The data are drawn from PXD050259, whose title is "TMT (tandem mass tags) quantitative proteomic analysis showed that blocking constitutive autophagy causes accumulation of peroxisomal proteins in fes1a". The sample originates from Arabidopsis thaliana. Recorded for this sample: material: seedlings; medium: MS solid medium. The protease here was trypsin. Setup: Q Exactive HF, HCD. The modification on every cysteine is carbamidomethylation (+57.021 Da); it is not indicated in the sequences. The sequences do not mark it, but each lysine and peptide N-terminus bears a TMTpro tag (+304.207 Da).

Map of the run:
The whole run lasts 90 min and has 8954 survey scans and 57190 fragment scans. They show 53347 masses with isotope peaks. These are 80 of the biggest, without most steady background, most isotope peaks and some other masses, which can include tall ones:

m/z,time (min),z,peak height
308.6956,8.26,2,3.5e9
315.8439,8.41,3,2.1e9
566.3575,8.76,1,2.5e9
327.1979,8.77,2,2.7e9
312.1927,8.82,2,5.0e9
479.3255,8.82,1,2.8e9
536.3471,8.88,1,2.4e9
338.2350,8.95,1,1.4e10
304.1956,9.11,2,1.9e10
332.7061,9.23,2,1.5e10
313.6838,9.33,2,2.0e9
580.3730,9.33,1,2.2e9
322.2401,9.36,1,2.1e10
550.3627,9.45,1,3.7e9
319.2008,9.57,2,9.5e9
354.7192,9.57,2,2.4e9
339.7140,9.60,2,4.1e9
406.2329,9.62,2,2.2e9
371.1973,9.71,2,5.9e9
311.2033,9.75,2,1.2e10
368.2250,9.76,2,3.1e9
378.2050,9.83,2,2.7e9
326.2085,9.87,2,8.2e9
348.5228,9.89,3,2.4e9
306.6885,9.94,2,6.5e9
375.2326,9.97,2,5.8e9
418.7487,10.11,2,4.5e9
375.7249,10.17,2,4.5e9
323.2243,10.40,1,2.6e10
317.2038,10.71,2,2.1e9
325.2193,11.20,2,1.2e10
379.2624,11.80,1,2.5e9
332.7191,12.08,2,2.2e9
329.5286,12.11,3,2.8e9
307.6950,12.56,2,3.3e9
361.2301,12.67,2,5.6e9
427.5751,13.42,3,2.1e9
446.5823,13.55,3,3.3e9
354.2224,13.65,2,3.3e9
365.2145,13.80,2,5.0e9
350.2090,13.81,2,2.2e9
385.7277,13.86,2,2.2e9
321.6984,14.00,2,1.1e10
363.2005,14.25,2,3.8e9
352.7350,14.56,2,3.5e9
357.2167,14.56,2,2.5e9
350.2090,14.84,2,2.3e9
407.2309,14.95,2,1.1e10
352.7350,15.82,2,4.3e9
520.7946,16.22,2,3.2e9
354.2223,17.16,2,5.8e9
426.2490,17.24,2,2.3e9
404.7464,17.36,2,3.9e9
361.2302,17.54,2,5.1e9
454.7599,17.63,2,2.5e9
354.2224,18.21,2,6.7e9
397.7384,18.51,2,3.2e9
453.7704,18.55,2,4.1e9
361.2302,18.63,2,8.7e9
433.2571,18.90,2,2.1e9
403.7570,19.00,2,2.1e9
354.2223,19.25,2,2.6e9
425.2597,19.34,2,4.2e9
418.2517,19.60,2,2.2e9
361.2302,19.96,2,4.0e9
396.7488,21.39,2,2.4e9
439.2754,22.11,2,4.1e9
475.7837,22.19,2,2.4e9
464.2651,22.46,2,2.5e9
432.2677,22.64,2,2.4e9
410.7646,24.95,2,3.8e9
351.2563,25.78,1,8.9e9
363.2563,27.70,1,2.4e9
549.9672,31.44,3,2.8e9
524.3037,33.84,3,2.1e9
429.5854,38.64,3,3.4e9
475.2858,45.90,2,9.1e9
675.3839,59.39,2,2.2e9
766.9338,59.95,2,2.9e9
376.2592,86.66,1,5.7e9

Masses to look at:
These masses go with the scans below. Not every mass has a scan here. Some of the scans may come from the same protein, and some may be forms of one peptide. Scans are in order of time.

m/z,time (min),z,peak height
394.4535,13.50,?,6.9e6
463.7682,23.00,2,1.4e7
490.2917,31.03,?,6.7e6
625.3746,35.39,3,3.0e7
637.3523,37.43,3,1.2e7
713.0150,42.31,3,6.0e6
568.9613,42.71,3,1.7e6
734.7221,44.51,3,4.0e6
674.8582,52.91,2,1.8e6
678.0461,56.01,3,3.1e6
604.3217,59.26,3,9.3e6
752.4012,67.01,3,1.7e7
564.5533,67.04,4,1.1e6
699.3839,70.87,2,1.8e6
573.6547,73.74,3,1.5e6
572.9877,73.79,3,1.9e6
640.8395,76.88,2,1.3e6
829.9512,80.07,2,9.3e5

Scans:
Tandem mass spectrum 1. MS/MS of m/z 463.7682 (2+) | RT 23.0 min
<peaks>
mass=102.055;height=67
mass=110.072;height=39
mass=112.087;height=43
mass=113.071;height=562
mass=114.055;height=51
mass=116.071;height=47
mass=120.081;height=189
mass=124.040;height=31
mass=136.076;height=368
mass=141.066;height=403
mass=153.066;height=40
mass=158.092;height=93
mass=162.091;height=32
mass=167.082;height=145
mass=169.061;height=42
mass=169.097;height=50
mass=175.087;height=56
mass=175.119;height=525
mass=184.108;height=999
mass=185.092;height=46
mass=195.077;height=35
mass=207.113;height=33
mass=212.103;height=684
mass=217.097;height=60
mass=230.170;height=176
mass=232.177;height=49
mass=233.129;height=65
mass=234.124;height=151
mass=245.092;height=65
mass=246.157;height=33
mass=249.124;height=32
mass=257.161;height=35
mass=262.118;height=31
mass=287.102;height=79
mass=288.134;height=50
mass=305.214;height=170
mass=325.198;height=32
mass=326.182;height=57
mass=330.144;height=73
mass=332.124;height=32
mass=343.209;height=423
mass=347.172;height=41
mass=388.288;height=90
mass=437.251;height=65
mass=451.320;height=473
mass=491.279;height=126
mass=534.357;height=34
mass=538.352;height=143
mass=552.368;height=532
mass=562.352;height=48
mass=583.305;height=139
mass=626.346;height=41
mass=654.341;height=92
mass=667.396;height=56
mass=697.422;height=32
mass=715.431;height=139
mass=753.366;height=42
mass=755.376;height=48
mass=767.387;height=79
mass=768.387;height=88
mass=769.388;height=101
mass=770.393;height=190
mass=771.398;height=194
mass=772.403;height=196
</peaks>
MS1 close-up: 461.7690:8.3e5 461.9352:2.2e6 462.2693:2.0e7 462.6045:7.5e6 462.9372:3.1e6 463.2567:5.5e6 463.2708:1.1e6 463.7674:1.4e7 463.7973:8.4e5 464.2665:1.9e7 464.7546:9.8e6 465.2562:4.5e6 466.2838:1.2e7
Interpreted peaks: -
Interpretation: unidentified

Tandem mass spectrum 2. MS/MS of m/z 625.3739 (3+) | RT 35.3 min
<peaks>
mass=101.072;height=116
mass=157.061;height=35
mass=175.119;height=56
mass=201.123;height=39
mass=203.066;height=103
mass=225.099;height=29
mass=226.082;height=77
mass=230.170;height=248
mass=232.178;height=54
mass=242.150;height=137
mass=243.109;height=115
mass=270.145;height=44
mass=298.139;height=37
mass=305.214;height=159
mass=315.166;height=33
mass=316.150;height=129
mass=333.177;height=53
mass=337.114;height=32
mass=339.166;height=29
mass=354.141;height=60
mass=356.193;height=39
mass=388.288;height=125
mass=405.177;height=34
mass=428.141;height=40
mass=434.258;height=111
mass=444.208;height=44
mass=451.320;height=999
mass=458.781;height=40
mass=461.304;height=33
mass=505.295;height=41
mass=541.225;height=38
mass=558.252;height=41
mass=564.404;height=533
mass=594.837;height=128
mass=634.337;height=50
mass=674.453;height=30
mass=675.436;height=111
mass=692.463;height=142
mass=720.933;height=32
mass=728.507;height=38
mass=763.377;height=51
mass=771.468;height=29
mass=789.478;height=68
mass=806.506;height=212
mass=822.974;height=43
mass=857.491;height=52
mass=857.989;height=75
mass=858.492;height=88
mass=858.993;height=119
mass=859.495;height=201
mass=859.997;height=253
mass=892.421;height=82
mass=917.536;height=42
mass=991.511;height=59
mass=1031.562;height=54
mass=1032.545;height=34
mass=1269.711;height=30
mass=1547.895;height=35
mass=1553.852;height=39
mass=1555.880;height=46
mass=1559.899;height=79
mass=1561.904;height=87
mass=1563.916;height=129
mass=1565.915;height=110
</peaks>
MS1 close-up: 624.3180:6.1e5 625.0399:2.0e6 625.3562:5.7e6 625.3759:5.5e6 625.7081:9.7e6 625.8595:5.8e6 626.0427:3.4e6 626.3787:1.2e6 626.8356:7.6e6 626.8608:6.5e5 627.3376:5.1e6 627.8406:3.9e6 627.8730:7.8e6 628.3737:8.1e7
Interpreted peaks:
- y1 +K, 451.32
- y7^2, 720.93
- b1 +E, 434.26
- b2 +A, 505.30
- b3 +E, 634.34
- b4 +E, 763.38
- b5 +E, 892.42
- tag ion, 305.21
Interpretation: EAEEEVKK
Confidence: 99%

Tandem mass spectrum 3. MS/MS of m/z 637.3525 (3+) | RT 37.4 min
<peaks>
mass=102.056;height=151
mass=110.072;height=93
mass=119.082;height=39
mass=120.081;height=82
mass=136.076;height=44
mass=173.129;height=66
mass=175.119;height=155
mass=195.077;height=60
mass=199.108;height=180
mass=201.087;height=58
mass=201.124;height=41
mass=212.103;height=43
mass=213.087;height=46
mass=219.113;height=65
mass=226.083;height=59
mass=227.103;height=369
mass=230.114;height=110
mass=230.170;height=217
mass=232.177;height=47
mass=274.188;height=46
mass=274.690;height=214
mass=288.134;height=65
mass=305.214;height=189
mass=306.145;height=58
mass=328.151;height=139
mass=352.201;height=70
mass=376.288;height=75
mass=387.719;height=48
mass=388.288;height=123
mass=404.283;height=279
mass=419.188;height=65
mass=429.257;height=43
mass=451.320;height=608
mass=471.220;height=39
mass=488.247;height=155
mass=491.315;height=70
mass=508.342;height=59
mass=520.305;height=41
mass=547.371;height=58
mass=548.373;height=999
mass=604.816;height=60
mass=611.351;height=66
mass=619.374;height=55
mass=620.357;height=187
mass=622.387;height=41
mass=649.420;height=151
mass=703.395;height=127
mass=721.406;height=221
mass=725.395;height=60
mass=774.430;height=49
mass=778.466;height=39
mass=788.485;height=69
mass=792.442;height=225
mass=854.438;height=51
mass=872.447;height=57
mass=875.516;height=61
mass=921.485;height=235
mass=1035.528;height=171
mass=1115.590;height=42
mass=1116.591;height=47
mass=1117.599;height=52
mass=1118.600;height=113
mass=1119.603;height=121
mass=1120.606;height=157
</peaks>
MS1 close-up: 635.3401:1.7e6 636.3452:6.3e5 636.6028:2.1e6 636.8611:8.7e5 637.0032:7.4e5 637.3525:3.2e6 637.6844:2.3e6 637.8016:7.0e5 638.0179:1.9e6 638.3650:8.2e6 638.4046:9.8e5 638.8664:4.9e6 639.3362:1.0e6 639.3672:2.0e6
Interpreted peaks:
- y1 +K, 451.32
- y2 +P, 548.37
- y2^2, 274.69
- y3 +T, 649.42
- y4 +E, 778.47
- y5 +P, 875.52
- y7 +EN, 1118.60
- b1 +V, 404.28
- b2 +S, 491.32
- b3 +E, 620.36
- b4 +T, 721.41
- b5 +A, 792.44
- b6 +E, 921.49
- b7 +N, 1035.53
- y5-18^2, 429.26
- b4-18, 703.40
- b5-18, 774.43
- a1, 376.29
- int TP, 199.11
- int AE, 201.09
- int NP, 212.10
- int PE, 227.10
- int PET, 328.15
- imm E, 102.06
- tag ion, 305.21
- y7+i, 1119.60
- y7+2i, 1120.61
Interpretation: VSETAENPETPK
Confidence: 99%

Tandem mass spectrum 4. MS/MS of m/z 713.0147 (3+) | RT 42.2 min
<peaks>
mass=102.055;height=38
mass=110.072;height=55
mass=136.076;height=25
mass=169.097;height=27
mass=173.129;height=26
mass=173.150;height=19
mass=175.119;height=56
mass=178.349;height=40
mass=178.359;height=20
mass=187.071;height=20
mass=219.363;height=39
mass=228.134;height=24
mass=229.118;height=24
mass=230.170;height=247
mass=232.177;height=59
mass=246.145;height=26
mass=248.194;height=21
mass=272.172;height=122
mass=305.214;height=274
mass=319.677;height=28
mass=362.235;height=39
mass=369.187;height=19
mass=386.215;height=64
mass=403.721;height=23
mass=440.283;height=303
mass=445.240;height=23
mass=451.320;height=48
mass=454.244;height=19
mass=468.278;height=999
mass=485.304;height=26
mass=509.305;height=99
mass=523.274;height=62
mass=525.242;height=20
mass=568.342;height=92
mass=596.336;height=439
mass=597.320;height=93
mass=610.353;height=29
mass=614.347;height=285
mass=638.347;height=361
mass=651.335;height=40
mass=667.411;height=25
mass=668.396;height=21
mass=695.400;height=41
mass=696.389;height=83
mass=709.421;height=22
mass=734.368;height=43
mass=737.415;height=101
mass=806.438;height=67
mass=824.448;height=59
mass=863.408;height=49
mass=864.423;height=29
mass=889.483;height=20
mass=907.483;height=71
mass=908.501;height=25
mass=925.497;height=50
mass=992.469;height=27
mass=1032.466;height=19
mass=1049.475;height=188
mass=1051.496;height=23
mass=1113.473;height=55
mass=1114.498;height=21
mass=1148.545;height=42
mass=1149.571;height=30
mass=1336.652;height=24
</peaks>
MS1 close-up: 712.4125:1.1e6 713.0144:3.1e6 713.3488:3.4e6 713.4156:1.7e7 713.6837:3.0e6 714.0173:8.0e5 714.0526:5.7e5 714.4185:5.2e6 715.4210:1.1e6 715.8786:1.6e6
Interpreted peaks:
- y1 +R, 175.12
- y2 +P, 272.17
- y3 +N, 386.22
- y4 +H, 523.27
- y5 +Q, 651.34
- y9, 1113.47
- b1 +G, 362.24
- b2 +F, 509.31
- b3 +E, 638.35
- b4 +V, 737.42
- b5 +S, 824.45
- b6 +T, 925.50
- y3-17, 369.19
- y6-64, 734.37
- y7-64, 863.41
- y9-64, 1049.48
- y10-64, 1148.55
- b5-18, 806.44
- b6-18, 907.48
- a3, 610.35
- a4, 709.42
- imm E, 102.06
- imm H, 110.07
- tag ion, 305.21
Interpretation: GFEVSTVGEEM(ox)QHNPR
Confidence: 99%

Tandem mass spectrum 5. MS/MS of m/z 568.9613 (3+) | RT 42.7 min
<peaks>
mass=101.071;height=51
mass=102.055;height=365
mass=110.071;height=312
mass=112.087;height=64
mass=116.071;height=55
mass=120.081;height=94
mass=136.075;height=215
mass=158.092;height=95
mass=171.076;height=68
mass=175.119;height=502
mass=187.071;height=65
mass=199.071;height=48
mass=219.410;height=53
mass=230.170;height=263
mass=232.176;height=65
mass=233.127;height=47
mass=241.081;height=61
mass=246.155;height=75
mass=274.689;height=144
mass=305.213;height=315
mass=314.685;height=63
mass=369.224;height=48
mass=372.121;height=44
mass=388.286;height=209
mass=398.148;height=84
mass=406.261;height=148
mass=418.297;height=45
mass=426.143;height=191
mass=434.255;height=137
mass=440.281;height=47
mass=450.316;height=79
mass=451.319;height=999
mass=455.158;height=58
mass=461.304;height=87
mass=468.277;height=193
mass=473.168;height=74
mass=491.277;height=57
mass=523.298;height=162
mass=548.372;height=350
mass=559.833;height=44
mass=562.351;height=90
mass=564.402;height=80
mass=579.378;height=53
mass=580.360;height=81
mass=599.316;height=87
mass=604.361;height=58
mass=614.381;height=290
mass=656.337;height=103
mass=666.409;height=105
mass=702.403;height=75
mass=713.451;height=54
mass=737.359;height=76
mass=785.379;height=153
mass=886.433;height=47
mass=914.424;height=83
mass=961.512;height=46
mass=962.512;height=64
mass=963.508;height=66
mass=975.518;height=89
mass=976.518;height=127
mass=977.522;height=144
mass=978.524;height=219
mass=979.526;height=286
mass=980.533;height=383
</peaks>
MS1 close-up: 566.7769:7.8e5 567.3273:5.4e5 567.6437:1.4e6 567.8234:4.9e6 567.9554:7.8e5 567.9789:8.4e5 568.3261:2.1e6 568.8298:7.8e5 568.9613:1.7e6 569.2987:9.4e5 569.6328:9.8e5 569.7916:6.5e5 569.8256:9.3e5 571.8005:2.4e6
Interpreted peaks:
- y1 +K, 451.32
- y2 +P, 548.37
- y2^2, 274.69
- b1 +Y, 468.28
- b2 +M, 599.32
- b3 +G, 656.34
- b4 +E, 785.38
- b5 +E, 914.42
- a1, 440.28
- a5, 886.43
- imm E, 102.06
- imm Y, 136.08
- tag ion, 305.21
Interpretation: YMGEEENPK
Confidence: 85%
Could also be: none of these, probability 15%

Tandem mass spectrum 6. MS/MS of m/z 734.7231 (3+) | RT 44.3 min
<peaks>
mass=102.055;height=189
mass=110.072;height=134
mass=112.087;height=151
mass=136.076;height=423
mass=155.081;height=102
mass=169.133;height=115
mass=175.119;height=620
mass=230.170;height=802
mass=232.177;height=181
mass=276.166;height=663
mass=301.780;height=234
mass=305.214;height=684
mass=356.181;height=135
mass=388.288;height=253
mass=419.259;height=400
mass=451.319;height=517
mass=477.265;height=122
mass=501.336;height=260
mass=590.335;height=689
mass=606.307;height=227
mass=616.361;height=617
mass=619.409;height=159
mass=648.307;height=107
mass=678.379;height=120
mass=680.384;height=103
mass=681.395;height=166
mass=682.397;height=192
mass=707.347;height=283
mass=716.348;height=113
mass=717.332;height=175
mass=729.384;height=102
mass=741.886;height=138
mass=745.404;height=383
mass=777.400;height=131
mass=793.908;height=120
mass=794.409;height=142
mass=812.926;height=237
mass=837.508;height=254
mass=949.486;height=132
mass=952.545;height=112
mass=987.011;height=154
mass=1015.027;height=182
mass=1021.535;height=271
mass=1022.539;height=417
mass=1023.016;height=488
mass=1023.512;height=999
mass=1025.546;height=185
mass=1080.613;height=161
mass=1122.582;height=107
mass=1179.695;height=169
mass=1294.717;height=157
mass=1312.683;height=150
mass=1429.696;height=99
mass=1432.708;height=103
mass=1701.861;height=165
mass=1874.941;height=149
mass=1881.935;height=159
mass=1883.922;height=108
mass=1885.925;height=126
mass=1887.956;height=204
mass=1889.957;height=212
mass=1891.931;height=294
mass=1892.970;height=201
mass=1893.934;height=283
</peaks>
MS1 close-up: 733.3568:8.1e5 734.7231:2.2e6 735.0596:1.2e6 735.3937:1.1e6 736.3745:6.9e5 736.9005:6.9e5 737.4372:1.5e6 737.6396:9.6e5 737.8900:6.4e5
Interpreted peaks:
- y1 +R, 175.12
- y2 +T, 276.17
- y4 +KE, 837.51
- y4^2, 419.26
- y5 +D, 952.55
- y6 +Q, 1080.61
- y7^2 +V, 590.34
- y8 +D, 1294.72
- y9^2 +Y, 729.38
- y10^2 +E, 793.91
- b2 +PV, 501.34
- b3 +D, 616.36
- b4 +E, 745.40
- b6 +YD, 1023.51
- b7 +V, 1122.58
- imm E, 102.06
- imm R-17, 112.09
- imm Y, 136.08
- tag ion, 305.21
- y10^2+i, 794.41
Interpretation: PVDEYDVQDKETR
Confidence: 99%

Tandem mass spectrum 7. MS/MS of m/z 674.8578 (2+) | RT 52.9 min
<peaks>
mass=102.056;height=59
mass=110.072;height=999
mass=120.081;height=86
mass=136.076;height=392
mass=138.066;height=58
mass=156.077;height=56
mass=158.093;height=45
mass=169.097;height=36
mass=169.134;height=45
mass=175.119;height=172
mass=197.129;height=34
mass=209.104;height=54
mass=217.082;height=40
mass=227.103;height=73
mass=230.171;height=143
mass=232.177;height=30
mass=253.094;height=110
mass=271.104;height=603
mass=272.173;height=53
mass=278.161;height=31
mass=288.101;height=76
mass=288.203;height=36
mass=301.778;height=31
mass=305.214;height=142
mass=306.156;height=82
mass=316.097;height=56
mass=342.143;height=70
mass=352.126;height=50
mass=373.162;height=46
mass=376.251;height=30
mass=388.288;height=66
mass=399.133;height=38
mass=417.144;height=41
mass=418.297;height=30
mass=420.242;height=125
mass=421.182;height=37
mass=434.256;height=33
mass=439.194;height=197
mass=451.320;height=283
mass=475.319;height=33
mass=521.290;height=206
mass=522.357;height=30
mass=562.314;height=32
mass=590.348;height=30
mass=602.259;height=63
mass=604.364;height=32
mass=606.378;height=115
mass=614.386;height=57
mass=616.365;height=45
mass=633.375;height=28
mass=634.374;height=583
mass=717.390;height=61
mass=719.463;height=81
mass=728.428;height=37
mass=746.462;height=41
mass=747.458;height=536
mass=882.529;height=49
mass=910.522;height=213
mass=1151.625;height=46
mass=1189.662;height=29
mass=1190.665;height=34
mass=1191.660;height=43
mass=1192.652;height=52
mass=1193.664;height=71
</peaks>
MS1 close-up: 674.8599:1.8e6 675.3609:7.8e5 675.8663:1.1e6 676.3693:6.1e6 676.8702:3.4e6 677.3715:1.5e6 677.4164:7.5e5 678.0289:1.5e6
Interpreted peaks:
- y2 +HD, 271.10
- y3 +A, 342.14
- y4 +P, 439.19
- y5 +Y, 602.26
- b1 +D, 420.24
- b2 +T, 521.29
- b3 +L, 634.37
- b4 +I, 747.46
- b5 +Y, 910.52
- y2-18, 253.09
- y4-18, 421.18
- b3-18, 616.37
- a3, 606.38
- a4, 719.46
- a5, 882.53
- int PA, 169.10
- int AH, 209.10
- int PAH, 306.16
- imm H, 110.07
- imm Y, 136.08
- tag ion, 305.21
Interpretation: DTLIYPAHD
Confidence: 99%

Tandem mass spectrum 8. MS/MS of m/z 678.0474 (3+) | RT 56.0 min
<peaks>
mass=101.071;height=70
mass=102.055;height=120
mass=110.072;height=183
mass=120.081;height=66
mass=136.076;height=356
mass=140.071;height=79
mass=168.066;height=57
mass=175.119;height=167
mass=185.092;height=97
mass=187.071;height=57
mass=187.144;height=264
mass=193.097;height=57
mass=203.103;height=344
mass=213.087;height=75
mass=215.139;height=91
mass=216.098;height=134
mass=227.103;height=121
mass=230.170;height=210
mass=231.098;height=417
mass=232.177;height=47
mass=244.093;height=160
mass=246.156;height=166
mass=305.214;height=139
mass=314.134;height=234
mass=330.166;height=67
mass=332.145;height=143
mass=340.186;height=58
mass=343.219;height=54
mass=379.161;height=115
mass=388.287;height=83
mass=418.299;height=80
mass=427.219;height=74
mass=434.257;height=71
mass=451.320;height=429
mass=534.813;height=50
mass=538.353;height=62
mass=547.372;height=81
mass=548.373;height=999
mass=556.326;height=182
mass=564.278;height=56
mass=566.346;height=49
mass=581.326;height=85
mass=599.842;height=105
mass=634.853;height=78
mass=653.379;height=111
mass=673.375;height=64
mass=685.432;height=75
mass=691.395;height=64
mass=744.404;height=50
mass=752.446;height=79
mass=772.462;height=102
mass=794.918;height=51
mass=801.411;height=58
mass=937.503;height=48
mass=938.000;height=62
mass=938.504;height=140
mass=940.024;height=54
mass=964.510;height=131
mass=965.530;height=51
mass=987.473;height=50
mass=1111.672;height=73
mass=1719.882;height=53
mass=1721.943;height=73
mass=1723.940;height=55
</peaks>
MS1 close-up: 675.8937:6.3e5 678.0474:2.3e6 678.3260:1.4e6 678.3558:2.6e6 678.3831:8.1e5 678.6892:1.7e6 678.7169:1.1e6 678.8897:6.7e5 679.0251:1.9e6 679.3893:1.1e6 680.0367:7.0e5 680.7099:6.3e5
Interpreted peaks:
- y1 +R, 175.12
- y2 +A, 246.16
- y8, 964.51
- b4^2, 534.81
- b6^2 +AE, 634.85
- b7^2 +L, 691.40
- imm E, 102.06
- imm Y, 136.08
- tag ion, 305.21
Interpretation: SEKDAELLYEAR
Confidence: 90%

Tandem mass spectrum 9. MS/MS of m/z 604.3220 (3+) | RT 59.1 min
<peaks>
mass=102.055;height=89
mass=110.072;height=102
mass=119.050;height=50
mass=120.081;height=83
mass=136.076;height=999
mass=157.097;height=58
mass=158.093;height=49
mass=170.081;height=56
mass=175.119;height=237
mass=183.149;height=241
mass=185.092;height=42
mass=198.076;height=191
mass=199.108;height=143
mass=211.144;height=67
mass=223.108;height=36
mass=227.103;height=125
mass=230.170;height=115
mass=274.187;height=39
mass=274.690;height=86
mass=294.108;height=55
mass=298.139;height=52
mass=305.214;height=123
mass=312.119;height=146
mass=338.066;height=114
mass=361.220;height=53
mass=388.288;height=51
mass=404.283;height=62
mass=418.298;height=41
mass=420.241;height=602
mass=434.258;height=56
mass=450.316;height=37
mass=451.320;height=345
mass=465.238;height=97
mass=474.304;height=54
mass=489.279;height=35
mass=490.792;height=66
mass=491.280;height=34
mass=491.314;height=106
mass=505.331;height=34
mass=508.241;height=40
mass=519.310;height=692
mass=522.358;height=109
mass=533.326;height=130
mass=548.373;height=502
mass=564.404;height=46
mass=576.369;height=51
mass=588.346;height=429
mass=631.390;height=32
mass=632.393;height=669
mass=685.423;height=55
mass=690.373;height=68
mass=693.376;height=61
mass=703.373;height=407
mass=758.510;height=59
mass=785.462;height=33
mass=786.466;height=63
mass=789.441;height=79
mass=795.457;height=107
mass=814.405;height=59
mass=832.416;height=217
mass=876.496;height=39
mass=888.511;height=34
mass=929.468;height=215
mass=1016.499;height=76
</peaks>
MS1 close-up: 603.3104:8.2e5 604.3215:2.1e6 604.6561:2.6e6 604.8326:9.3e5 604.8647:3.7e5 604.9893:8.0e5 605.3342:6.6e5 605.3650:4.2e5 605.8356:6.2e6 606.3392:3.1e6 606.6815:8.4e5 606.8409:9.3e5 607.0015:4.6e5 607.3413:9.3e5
Interpreted peaks:
- y1 +R, 175.12
- y2 +V, 274.19
- y3 +S, 361.22
- y4 +L, 474.30
- y5 +N, 588.35
- y6 +N(deam), 703.37
- y7 +E, 832.42
- y8 +P, 929.47
- y8^2, 465.24
- y9 +S, 1016.50
- b1 +D, 420.24
- b2 +V, 519.31
- b3 +I, 632.39
- b4 +Y, 795.46
- y1-17, 158.09
- y7-18, 814.41
- a2, 491.31
- int SP-28, 157.10
- int SP, 185.09
- int PE-28, 199.11
- int PE, 227.10
- imm E, 102.06
- imm Y, 136.08
- tag ion, 305.21
Interpretation: DVIYSPEN(deam)NLSVR
Confidence: 98%

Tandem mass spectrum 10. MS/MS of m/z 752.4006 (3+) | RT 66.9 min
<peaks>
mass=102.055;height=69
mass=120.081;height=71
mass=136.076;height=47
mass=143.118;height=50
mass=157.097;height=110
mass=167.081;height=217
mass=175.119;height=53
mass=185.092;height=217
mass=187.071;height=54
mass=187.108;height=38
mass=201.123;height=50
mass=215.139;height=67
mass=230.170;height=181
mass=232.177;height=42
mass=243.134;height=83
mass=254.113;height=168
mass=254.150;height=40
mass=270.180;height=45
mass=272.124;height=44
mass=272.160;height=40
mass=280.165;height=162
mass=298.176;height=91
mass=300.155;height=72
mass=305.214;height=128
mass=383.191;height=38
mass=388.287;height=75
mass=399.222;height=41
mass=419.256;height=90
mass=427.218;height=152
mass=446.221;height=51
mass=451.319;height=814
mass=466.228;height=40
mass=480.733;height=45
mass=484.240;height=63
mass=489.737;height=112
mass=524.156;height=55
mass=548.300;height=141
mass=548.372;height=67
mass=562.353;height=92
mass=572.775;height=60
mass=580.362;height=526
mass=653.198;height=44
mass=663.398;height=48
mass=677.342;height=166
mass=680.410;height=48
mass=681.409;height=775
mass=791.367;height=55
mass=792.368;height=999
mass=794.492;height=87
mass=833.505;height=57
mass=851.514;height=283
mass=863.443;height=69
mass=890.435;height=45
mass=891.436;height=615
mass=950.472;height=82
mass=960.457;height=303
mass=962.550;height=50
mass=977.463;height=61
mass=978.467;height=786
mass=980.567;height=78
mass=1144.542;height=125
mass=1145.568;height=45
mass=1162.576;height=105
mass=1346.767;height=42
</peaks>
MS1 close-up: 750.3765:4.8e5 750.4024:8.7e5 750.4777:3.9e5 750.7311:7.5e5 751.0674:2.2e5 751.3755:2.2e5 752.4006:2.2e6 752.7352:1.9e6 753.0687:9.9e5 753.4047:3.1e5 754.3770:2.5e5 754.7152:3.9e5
Interpreted peaks:
- y1 +K, 451.32
- y2 +E, 580.36
- y3 +T, 681.41
- y4 +L, 794.49
- y5 +G, 851.51
- b1 +N, 419.26
- b2 +E, 548.30
- b3 +E, 677.34
- b4 +D, 792.37
- b5 +V, 891.44
- b6 +S, 978.47
- y2-18, 562.35
- y3-18, 663.40
- y5-18, 833.51
- y6-18, 962.55
- b6-18, 960.46
- b8-18, 1144.54
- a5, 863.44
- a6, 950.47
- int SP-28, 157.10
- int SP-18, 167.08
- int SP, 185.09
- int EG, 187.07
- int VS, 187.11
- int SL, 201.12
- int LT, 215.14
- int LE, 243.13
- int SPS-18, 254.11
- int GLT-18, 254.15
- int SPS, 272.12
- int GLT, 272.16
- int PSL-18, 280.17
- int PSL, 298.18
- int LEG, 300.16
- int PSLE, 427.22
- int PSLEG, 484.24
- imm E, 102.06
- tag ion, 305.21
Interpretation: NEEDVSPSLEGLTEK
Confidence: 99%

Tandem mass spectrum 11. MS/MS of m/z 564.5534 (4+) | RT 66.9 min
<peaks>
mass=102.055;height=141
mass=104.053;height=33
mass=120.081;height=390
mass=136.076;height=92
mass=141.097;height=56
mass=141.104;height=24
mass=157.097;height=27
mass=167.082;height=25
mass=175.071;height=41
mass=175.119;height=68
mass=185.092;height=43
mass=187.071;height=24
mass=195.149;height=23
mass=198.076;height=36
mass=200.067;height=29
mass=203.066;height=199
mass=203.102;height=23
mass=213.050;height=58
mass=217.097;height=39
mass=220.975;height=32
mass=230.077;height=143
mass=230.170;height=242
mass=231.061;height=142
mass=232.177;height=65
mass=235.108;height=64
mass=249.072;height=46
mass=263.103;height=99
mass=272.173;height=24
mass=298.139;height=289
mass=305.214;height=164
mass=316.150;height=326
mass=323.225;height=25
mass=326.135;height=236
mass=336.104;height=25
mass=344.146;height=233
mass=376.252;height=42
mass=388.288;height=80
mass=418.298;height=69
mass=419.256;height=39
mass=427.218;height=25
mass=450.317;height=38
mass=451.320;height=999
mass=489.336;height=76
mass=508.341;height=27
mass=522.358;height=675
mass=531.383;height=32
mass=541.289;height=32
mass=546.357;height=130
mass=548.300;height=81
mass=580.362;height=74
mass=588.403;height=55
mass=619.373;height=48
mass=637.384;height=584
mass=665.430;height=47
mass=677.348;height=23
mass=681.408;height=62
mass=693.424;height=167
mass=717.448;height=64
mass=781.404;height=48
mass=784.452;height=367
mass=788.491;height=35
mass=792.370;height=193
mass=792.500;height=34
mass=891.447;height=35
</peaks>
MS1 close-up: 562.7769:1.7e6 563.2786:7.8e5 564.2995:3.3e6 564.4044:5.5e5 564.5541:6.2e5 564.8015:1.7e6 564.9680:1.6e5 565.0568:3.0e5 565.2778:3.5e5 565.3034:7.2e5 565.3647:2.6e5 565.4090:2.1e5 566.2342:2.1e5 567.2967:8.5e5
The same neutral mass as scan 10, at another charge and at about the same time. The peaks in common include scan 10's b1, b2, b3, b4, b5, y1, y2 and y3.
Interpreted peaks:
- y1 +K, 451.32
- y2 +E, 580.36
- y3 +T, 681.41
- b1 +N, 419.26
- b2 +E, 548.30
- b3 +E, 677.35
- b4 +D, 792.37
- b5 +V, 891.45
- int EDV-18, 326.14
- int EDV, 344.15
- int PSLE, 427.22
- imm E, 102.06
- tag ion, 305.21
Interpretation: NEEDVSPSLEGLTEK
Confidence: 99%

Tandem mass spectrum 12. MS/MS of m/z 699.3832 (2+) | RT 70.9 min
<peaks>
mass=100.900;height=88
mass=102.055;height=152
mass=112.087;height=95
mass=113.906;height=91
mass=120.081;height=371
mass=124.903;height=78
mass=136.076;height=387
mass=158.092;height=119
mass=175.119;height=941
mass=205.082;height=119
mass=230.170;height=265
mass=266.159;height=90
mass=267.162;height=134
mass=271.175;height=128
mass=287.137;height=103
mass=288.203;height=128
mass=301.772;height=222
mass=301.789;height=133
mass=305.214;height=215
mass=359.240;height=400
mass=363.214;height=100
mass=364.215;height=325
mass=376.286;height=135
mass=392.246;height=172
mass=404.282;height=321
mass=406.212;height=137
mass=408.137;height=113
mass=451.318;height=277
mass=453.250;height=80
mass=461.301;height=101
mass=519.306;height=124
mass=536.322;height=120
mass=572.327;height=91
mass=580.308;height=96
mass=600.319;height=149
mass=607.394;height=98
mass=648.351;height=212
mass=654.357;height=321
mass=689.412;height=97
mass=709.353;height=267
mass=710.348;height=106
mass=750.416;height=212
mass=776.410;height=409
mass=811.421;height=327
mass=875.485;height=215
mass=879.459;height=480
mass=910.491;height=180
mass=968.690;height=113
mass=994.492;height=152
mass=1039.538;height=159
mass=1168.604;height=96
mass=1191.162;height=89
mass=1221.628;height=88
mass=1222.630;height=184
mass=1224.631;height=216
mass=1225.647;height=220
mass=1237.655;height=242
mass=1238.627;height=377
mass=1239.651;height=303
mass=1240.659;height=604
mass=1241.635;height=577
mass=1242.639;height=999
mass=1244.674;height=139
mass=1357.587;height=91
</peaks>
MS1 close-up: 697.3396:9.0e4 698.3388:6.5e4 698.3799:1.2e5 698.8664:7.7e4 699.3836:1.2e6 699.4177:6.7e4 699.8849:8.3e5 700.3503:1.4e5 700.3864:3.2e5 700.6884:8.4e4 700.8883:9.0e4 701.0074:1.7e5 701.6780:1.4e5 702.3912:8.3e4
Interpreted peaks:
- y1 +R, 175.12
- y2 +L, 288.20
- y3 +A, 359.24
- y6 +YVE, 750.42
- y7 +E, 879.46
- y8 +D, 994.49
- b1 +V, 404.28
- b2 +D, 519.31
- b3 +E, 648.35
- b4 +Y, 811.42
- b5 +V, 910.49
- b6 +E, 1039.54
- y1-17, 158.09
- y2-17, 271.18
- a1, 376.29
- int DEY, 408.14
- imm E, 102.06
- imm R-17, 112.09
- imm Y, 136.08
- tag ion, 305.21
Interpretation: VDEYVEALR
Confidence: 99%

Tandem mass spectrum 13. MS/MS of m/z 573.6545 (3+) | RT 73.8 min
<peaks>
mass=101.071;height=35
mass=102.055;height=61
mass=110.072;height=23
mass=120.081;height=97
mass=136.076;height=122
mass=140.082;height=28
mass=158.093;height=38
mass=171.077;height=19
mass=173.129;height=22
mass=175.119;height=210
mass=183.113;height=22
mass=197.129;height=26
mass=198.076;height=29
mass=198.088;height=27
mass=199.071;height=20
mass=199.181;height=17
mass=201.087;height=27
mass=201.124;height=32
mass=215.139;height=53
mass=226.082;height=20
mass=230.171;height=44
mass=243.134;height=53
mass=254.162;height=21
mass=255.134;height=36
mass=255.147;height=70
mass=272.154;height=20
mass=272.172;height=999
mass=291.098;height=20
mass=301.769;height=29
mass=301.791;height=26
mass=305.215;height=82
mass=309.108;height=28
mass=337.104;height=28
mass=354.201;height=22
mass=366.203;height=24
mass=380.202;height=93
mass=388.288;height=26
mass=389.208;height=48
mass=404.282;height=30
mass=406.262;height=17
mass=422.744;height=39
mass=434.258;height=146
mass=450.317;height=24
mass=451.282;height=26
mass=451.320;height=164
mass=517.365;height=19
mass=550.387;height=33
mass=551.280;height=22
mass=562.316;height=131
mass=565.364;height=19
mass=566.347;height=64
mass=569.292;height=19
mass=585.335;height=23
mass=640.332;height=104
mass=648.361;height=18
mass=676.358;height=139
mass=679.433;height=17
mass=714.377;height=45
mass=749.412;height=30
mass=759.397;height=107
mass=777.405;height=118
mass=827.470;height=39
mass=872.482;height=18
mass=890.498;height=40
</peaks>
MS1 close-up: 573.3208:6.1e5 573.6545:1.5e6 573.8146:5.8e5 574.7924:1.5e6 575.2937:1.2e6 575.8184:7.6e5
Interpreted peaks:
- y1 +R, 175.12
- y2 +P, 272.17
- y5 +VVD, 585.34
- y6 +E, 714.38
- y7 +L, 827.47
- b1 +E, 434.26
- b2 +Q, 562.32
- b3 +N, 676.36
- b4 +T, 777.41
- b5 +L, 890.50
- y1-17, 158.09
- y2-18, 254.16
- y2-17, 255.15
- b4-18, 759.40
- b5-18, 872.48
- a1, 406.26
- a3, 648.36
- a4, 749.41
- int TL-18, 197.13
- int TL, 215.14
- int LE, 243.13
- imm Q, 101.07
- imm E, 102.06
- tag ion, 305.22
Interpretation: EQNTLLEVVDPR as its M+2 isotope
Confidence: 99%

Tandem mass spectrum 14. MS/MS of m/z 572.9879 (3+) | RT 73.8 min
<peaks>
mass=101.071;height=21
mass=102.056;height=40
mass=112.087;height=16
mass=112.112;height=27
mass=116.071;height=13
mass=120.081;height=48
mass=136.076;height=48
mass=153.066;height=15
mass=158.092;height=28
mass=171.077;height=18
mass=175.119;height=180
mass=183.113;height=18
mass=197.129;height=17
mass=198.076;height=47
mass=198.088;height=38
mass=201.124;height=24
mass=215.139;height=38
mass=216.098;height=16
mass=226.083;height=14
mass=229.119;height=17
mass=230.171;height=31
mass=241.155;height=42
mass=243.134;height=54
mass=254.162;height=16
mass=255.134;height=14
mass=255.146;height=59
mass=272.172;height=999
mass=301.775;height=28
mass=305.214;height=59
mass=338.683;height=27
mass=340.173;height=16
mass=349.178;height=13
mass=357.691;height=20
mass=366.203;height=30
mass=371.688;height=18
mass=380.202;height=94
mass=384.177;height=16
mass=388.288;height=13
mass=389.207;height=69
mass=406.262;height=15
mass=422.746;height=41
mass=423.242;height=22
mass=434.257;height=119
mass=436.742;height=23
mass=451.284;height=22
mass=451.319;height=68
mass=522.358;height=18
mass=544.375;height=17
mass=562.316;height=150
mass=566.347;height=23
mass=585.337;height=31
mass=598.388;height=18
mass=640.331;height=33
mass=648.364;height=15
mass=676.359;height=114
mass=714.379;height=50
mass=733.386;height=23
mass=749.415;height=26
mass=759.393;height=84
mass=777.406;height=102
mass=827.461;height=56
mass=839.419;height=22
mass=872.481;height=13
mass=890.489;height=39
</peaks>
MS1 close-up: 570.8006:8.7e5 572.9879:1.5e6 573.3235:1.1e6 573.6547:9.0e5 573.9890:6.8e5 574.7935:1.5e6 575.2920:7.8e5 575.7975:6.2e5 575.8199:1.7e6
Interpreted peaks:
- y1 +R, 175.12
- y2 +P, 272.17
- y5 +VVD, 585.34
- y6 +E, 714.38
- y6^2, 357.69
- y7 +L, 827.46
- b1 +E, 434.26
- b2 +Q, 562.32
- b3 +N, 676.36
- b4 +T, 777.41
- b5 +L, 890.49
- y1-17, 158.09
- y2-18, 254.16
- y2-17, 255.15
- y6-17^2, 349.18
- b4-18, 759.39
- b5-18, 872.48
- a1, 406.26
- a3, 648.36
- a4, 749.42
- int TL-18, 197.13
- int NT-18, 198.09
- int EV-28, 201.12
- int TL, 215.14
- int NT, 216.10
- int EV, 229.12
- int LE, 243.13
- imm Q, 101.07
- imm E, 102.06
- imm R-17, 112.09
- tag ion, 305.21
Interpretation: EQNTLLEVVDPR
Confidence: 99%

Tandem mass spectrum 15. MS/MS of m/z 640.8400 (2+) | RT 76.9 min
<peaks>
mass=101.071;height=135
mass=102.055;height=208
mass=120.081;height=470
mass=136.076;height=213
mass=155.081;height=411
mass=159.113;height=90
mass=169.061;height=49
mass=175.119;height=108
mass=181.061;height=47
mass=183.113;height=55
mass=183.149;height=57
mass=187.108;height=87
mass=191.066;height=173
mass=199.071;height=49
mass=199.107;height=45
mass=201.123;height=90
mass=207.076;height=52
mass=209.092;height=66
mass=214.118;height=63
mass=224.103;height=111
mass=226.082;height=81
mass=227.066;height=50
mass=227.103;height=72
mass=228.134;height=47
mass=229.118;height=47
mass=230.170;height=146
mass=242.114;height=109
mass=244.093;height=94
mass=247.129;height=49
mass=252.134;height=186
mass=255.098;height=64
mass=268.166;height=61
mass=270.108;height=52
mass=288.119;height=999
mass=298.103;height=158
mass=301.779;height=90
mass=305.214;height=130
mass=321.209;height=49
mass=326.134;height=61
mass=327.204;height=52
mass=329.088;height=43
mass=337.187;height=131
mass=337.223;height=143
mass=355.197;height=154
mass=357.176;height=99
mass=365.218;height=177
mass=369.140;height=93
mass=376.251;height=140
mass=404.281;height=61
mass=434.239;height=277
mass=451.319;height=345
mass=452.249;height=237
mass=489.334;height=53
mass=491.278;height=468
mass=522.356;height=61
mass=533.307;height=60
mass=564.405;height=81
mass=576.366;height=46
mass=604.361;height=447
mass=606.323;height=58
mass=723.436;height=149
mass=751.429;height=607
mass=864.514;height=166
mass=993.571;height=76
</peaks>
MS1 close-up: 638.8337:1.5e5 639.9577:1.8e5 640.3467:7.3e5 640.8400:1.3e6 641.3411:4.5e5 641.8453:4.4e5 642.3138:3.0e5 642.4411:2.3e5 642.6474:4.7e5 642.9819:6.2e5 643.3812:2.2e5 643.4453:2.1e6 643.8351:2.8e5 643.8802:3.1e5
Interpreted peaks:
- y2 +GD, 191.07
- y3 +P, 288.12
- b1 +A, 376.25
- b2 +D, 491.28
- b3 +L, 604.36
- b4 +F, 751.43
- b5 +L, 864.51
- y3-18, 270.11
- a3, 576.37
- a4, 723.44
- imm E, 102.06
- imm F, 120.08
- tag ion, 305.21
Interpretation: ADLFLEPGD
Confidence: 99%

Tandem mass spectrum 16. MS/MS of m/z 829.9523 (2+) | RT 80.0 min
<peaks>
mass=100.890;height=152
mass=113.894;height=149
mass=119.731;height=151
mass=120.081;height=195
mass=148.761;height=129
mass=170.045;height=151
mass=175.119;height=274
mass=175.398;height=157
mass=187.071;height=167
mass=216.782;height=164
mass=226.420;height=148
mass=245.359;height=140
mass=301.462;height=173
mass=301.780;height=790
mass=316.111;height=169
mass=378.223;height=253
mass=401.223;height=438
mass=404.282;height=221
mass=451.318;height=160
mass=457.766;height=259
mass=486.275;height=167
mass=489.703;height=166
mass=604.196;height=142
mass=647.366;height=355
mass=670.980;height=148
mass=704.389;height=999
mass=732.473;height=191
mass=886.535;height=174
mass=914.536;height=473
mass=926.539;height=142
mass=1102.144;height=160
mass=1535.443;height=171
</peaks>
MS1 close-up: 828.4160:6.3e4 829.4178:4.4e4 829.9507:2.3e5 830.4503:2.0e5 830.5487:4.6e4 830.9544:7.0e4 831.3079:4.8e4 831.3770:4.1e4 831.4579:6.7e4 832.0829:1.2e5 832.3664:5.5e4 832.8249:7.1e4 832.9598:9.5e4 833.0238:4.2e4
Interpreted peaks: -
Interpretation: not identified

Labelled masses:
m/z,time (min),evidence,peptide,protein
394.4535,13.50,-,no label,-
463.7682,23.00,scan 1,no label,-
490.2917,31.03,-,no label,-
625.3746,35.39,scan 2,EAEEEVKK,U2A'
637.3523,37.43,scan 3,VSETAENPETPK,U2A'
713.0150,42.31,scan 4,GFEVSTVGEEM(ox)QHNPR,GLY3
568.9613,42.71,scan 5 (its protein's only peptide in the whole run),YMGEEENPK,ERG (rests on one peptide)
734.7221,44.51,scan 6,PVDEYDVQDKETR,CXE5
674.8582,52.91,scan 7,DTLIYPAHD,GLY3
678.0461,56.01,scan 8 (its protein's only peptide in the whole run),SEKDAELLYEAR,GATA-type transcription activator N-terminal domain-containing protein (A0A384KZA2) (rests on one peptide)
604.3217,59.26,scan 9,DVIYSPEN(deam)NLSVR,CXE5
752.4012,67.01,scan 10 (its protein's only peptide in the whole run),NEEDVSPSLEGLTEK,MP3 (rests on one peptide)
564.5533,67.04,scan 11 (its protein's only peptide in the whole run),NEEDVSPSLEGLTEK,MP3 (rests on one peptide)
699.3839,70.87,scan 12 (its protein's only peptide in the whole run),VDEYVEALR,MOCS3 (rests on one peptide)
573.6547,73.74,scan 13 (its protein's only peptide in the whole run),EQNTLLEVVDPR as its M+2 isotope,LRR-RLK (rests on one peptide)
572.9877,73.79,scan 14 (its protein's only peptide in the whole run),EQNTLLEVVDPR,LRR-RLK (rests on one peptide)
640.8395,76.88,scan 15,ADLFLEPGD,GLY3
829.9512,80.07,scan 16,no label,-

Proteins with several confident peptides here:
- Scans 2 and 3: 2 peptides of U2 small nuclear ribonucleoprotein A' (U2A', P43333). These scans cover residues 166-173 and 182-193 of its 249 residues.
- Scans 4, 7 and 15: 3 peptides of Persulfide dioxygenase ETHE1 homolog, mitochondrial (GLY3, Q9C8L4). These scans cover residues 141-149, 225-233 and 236-251 of its 294 residues.
- Scans 6 and 9: 2 peptides of Probable carboxylesterase 5 (CXE5, Q9FX94). These scans cover residues 44-56 and 201-213 of its 319 residues.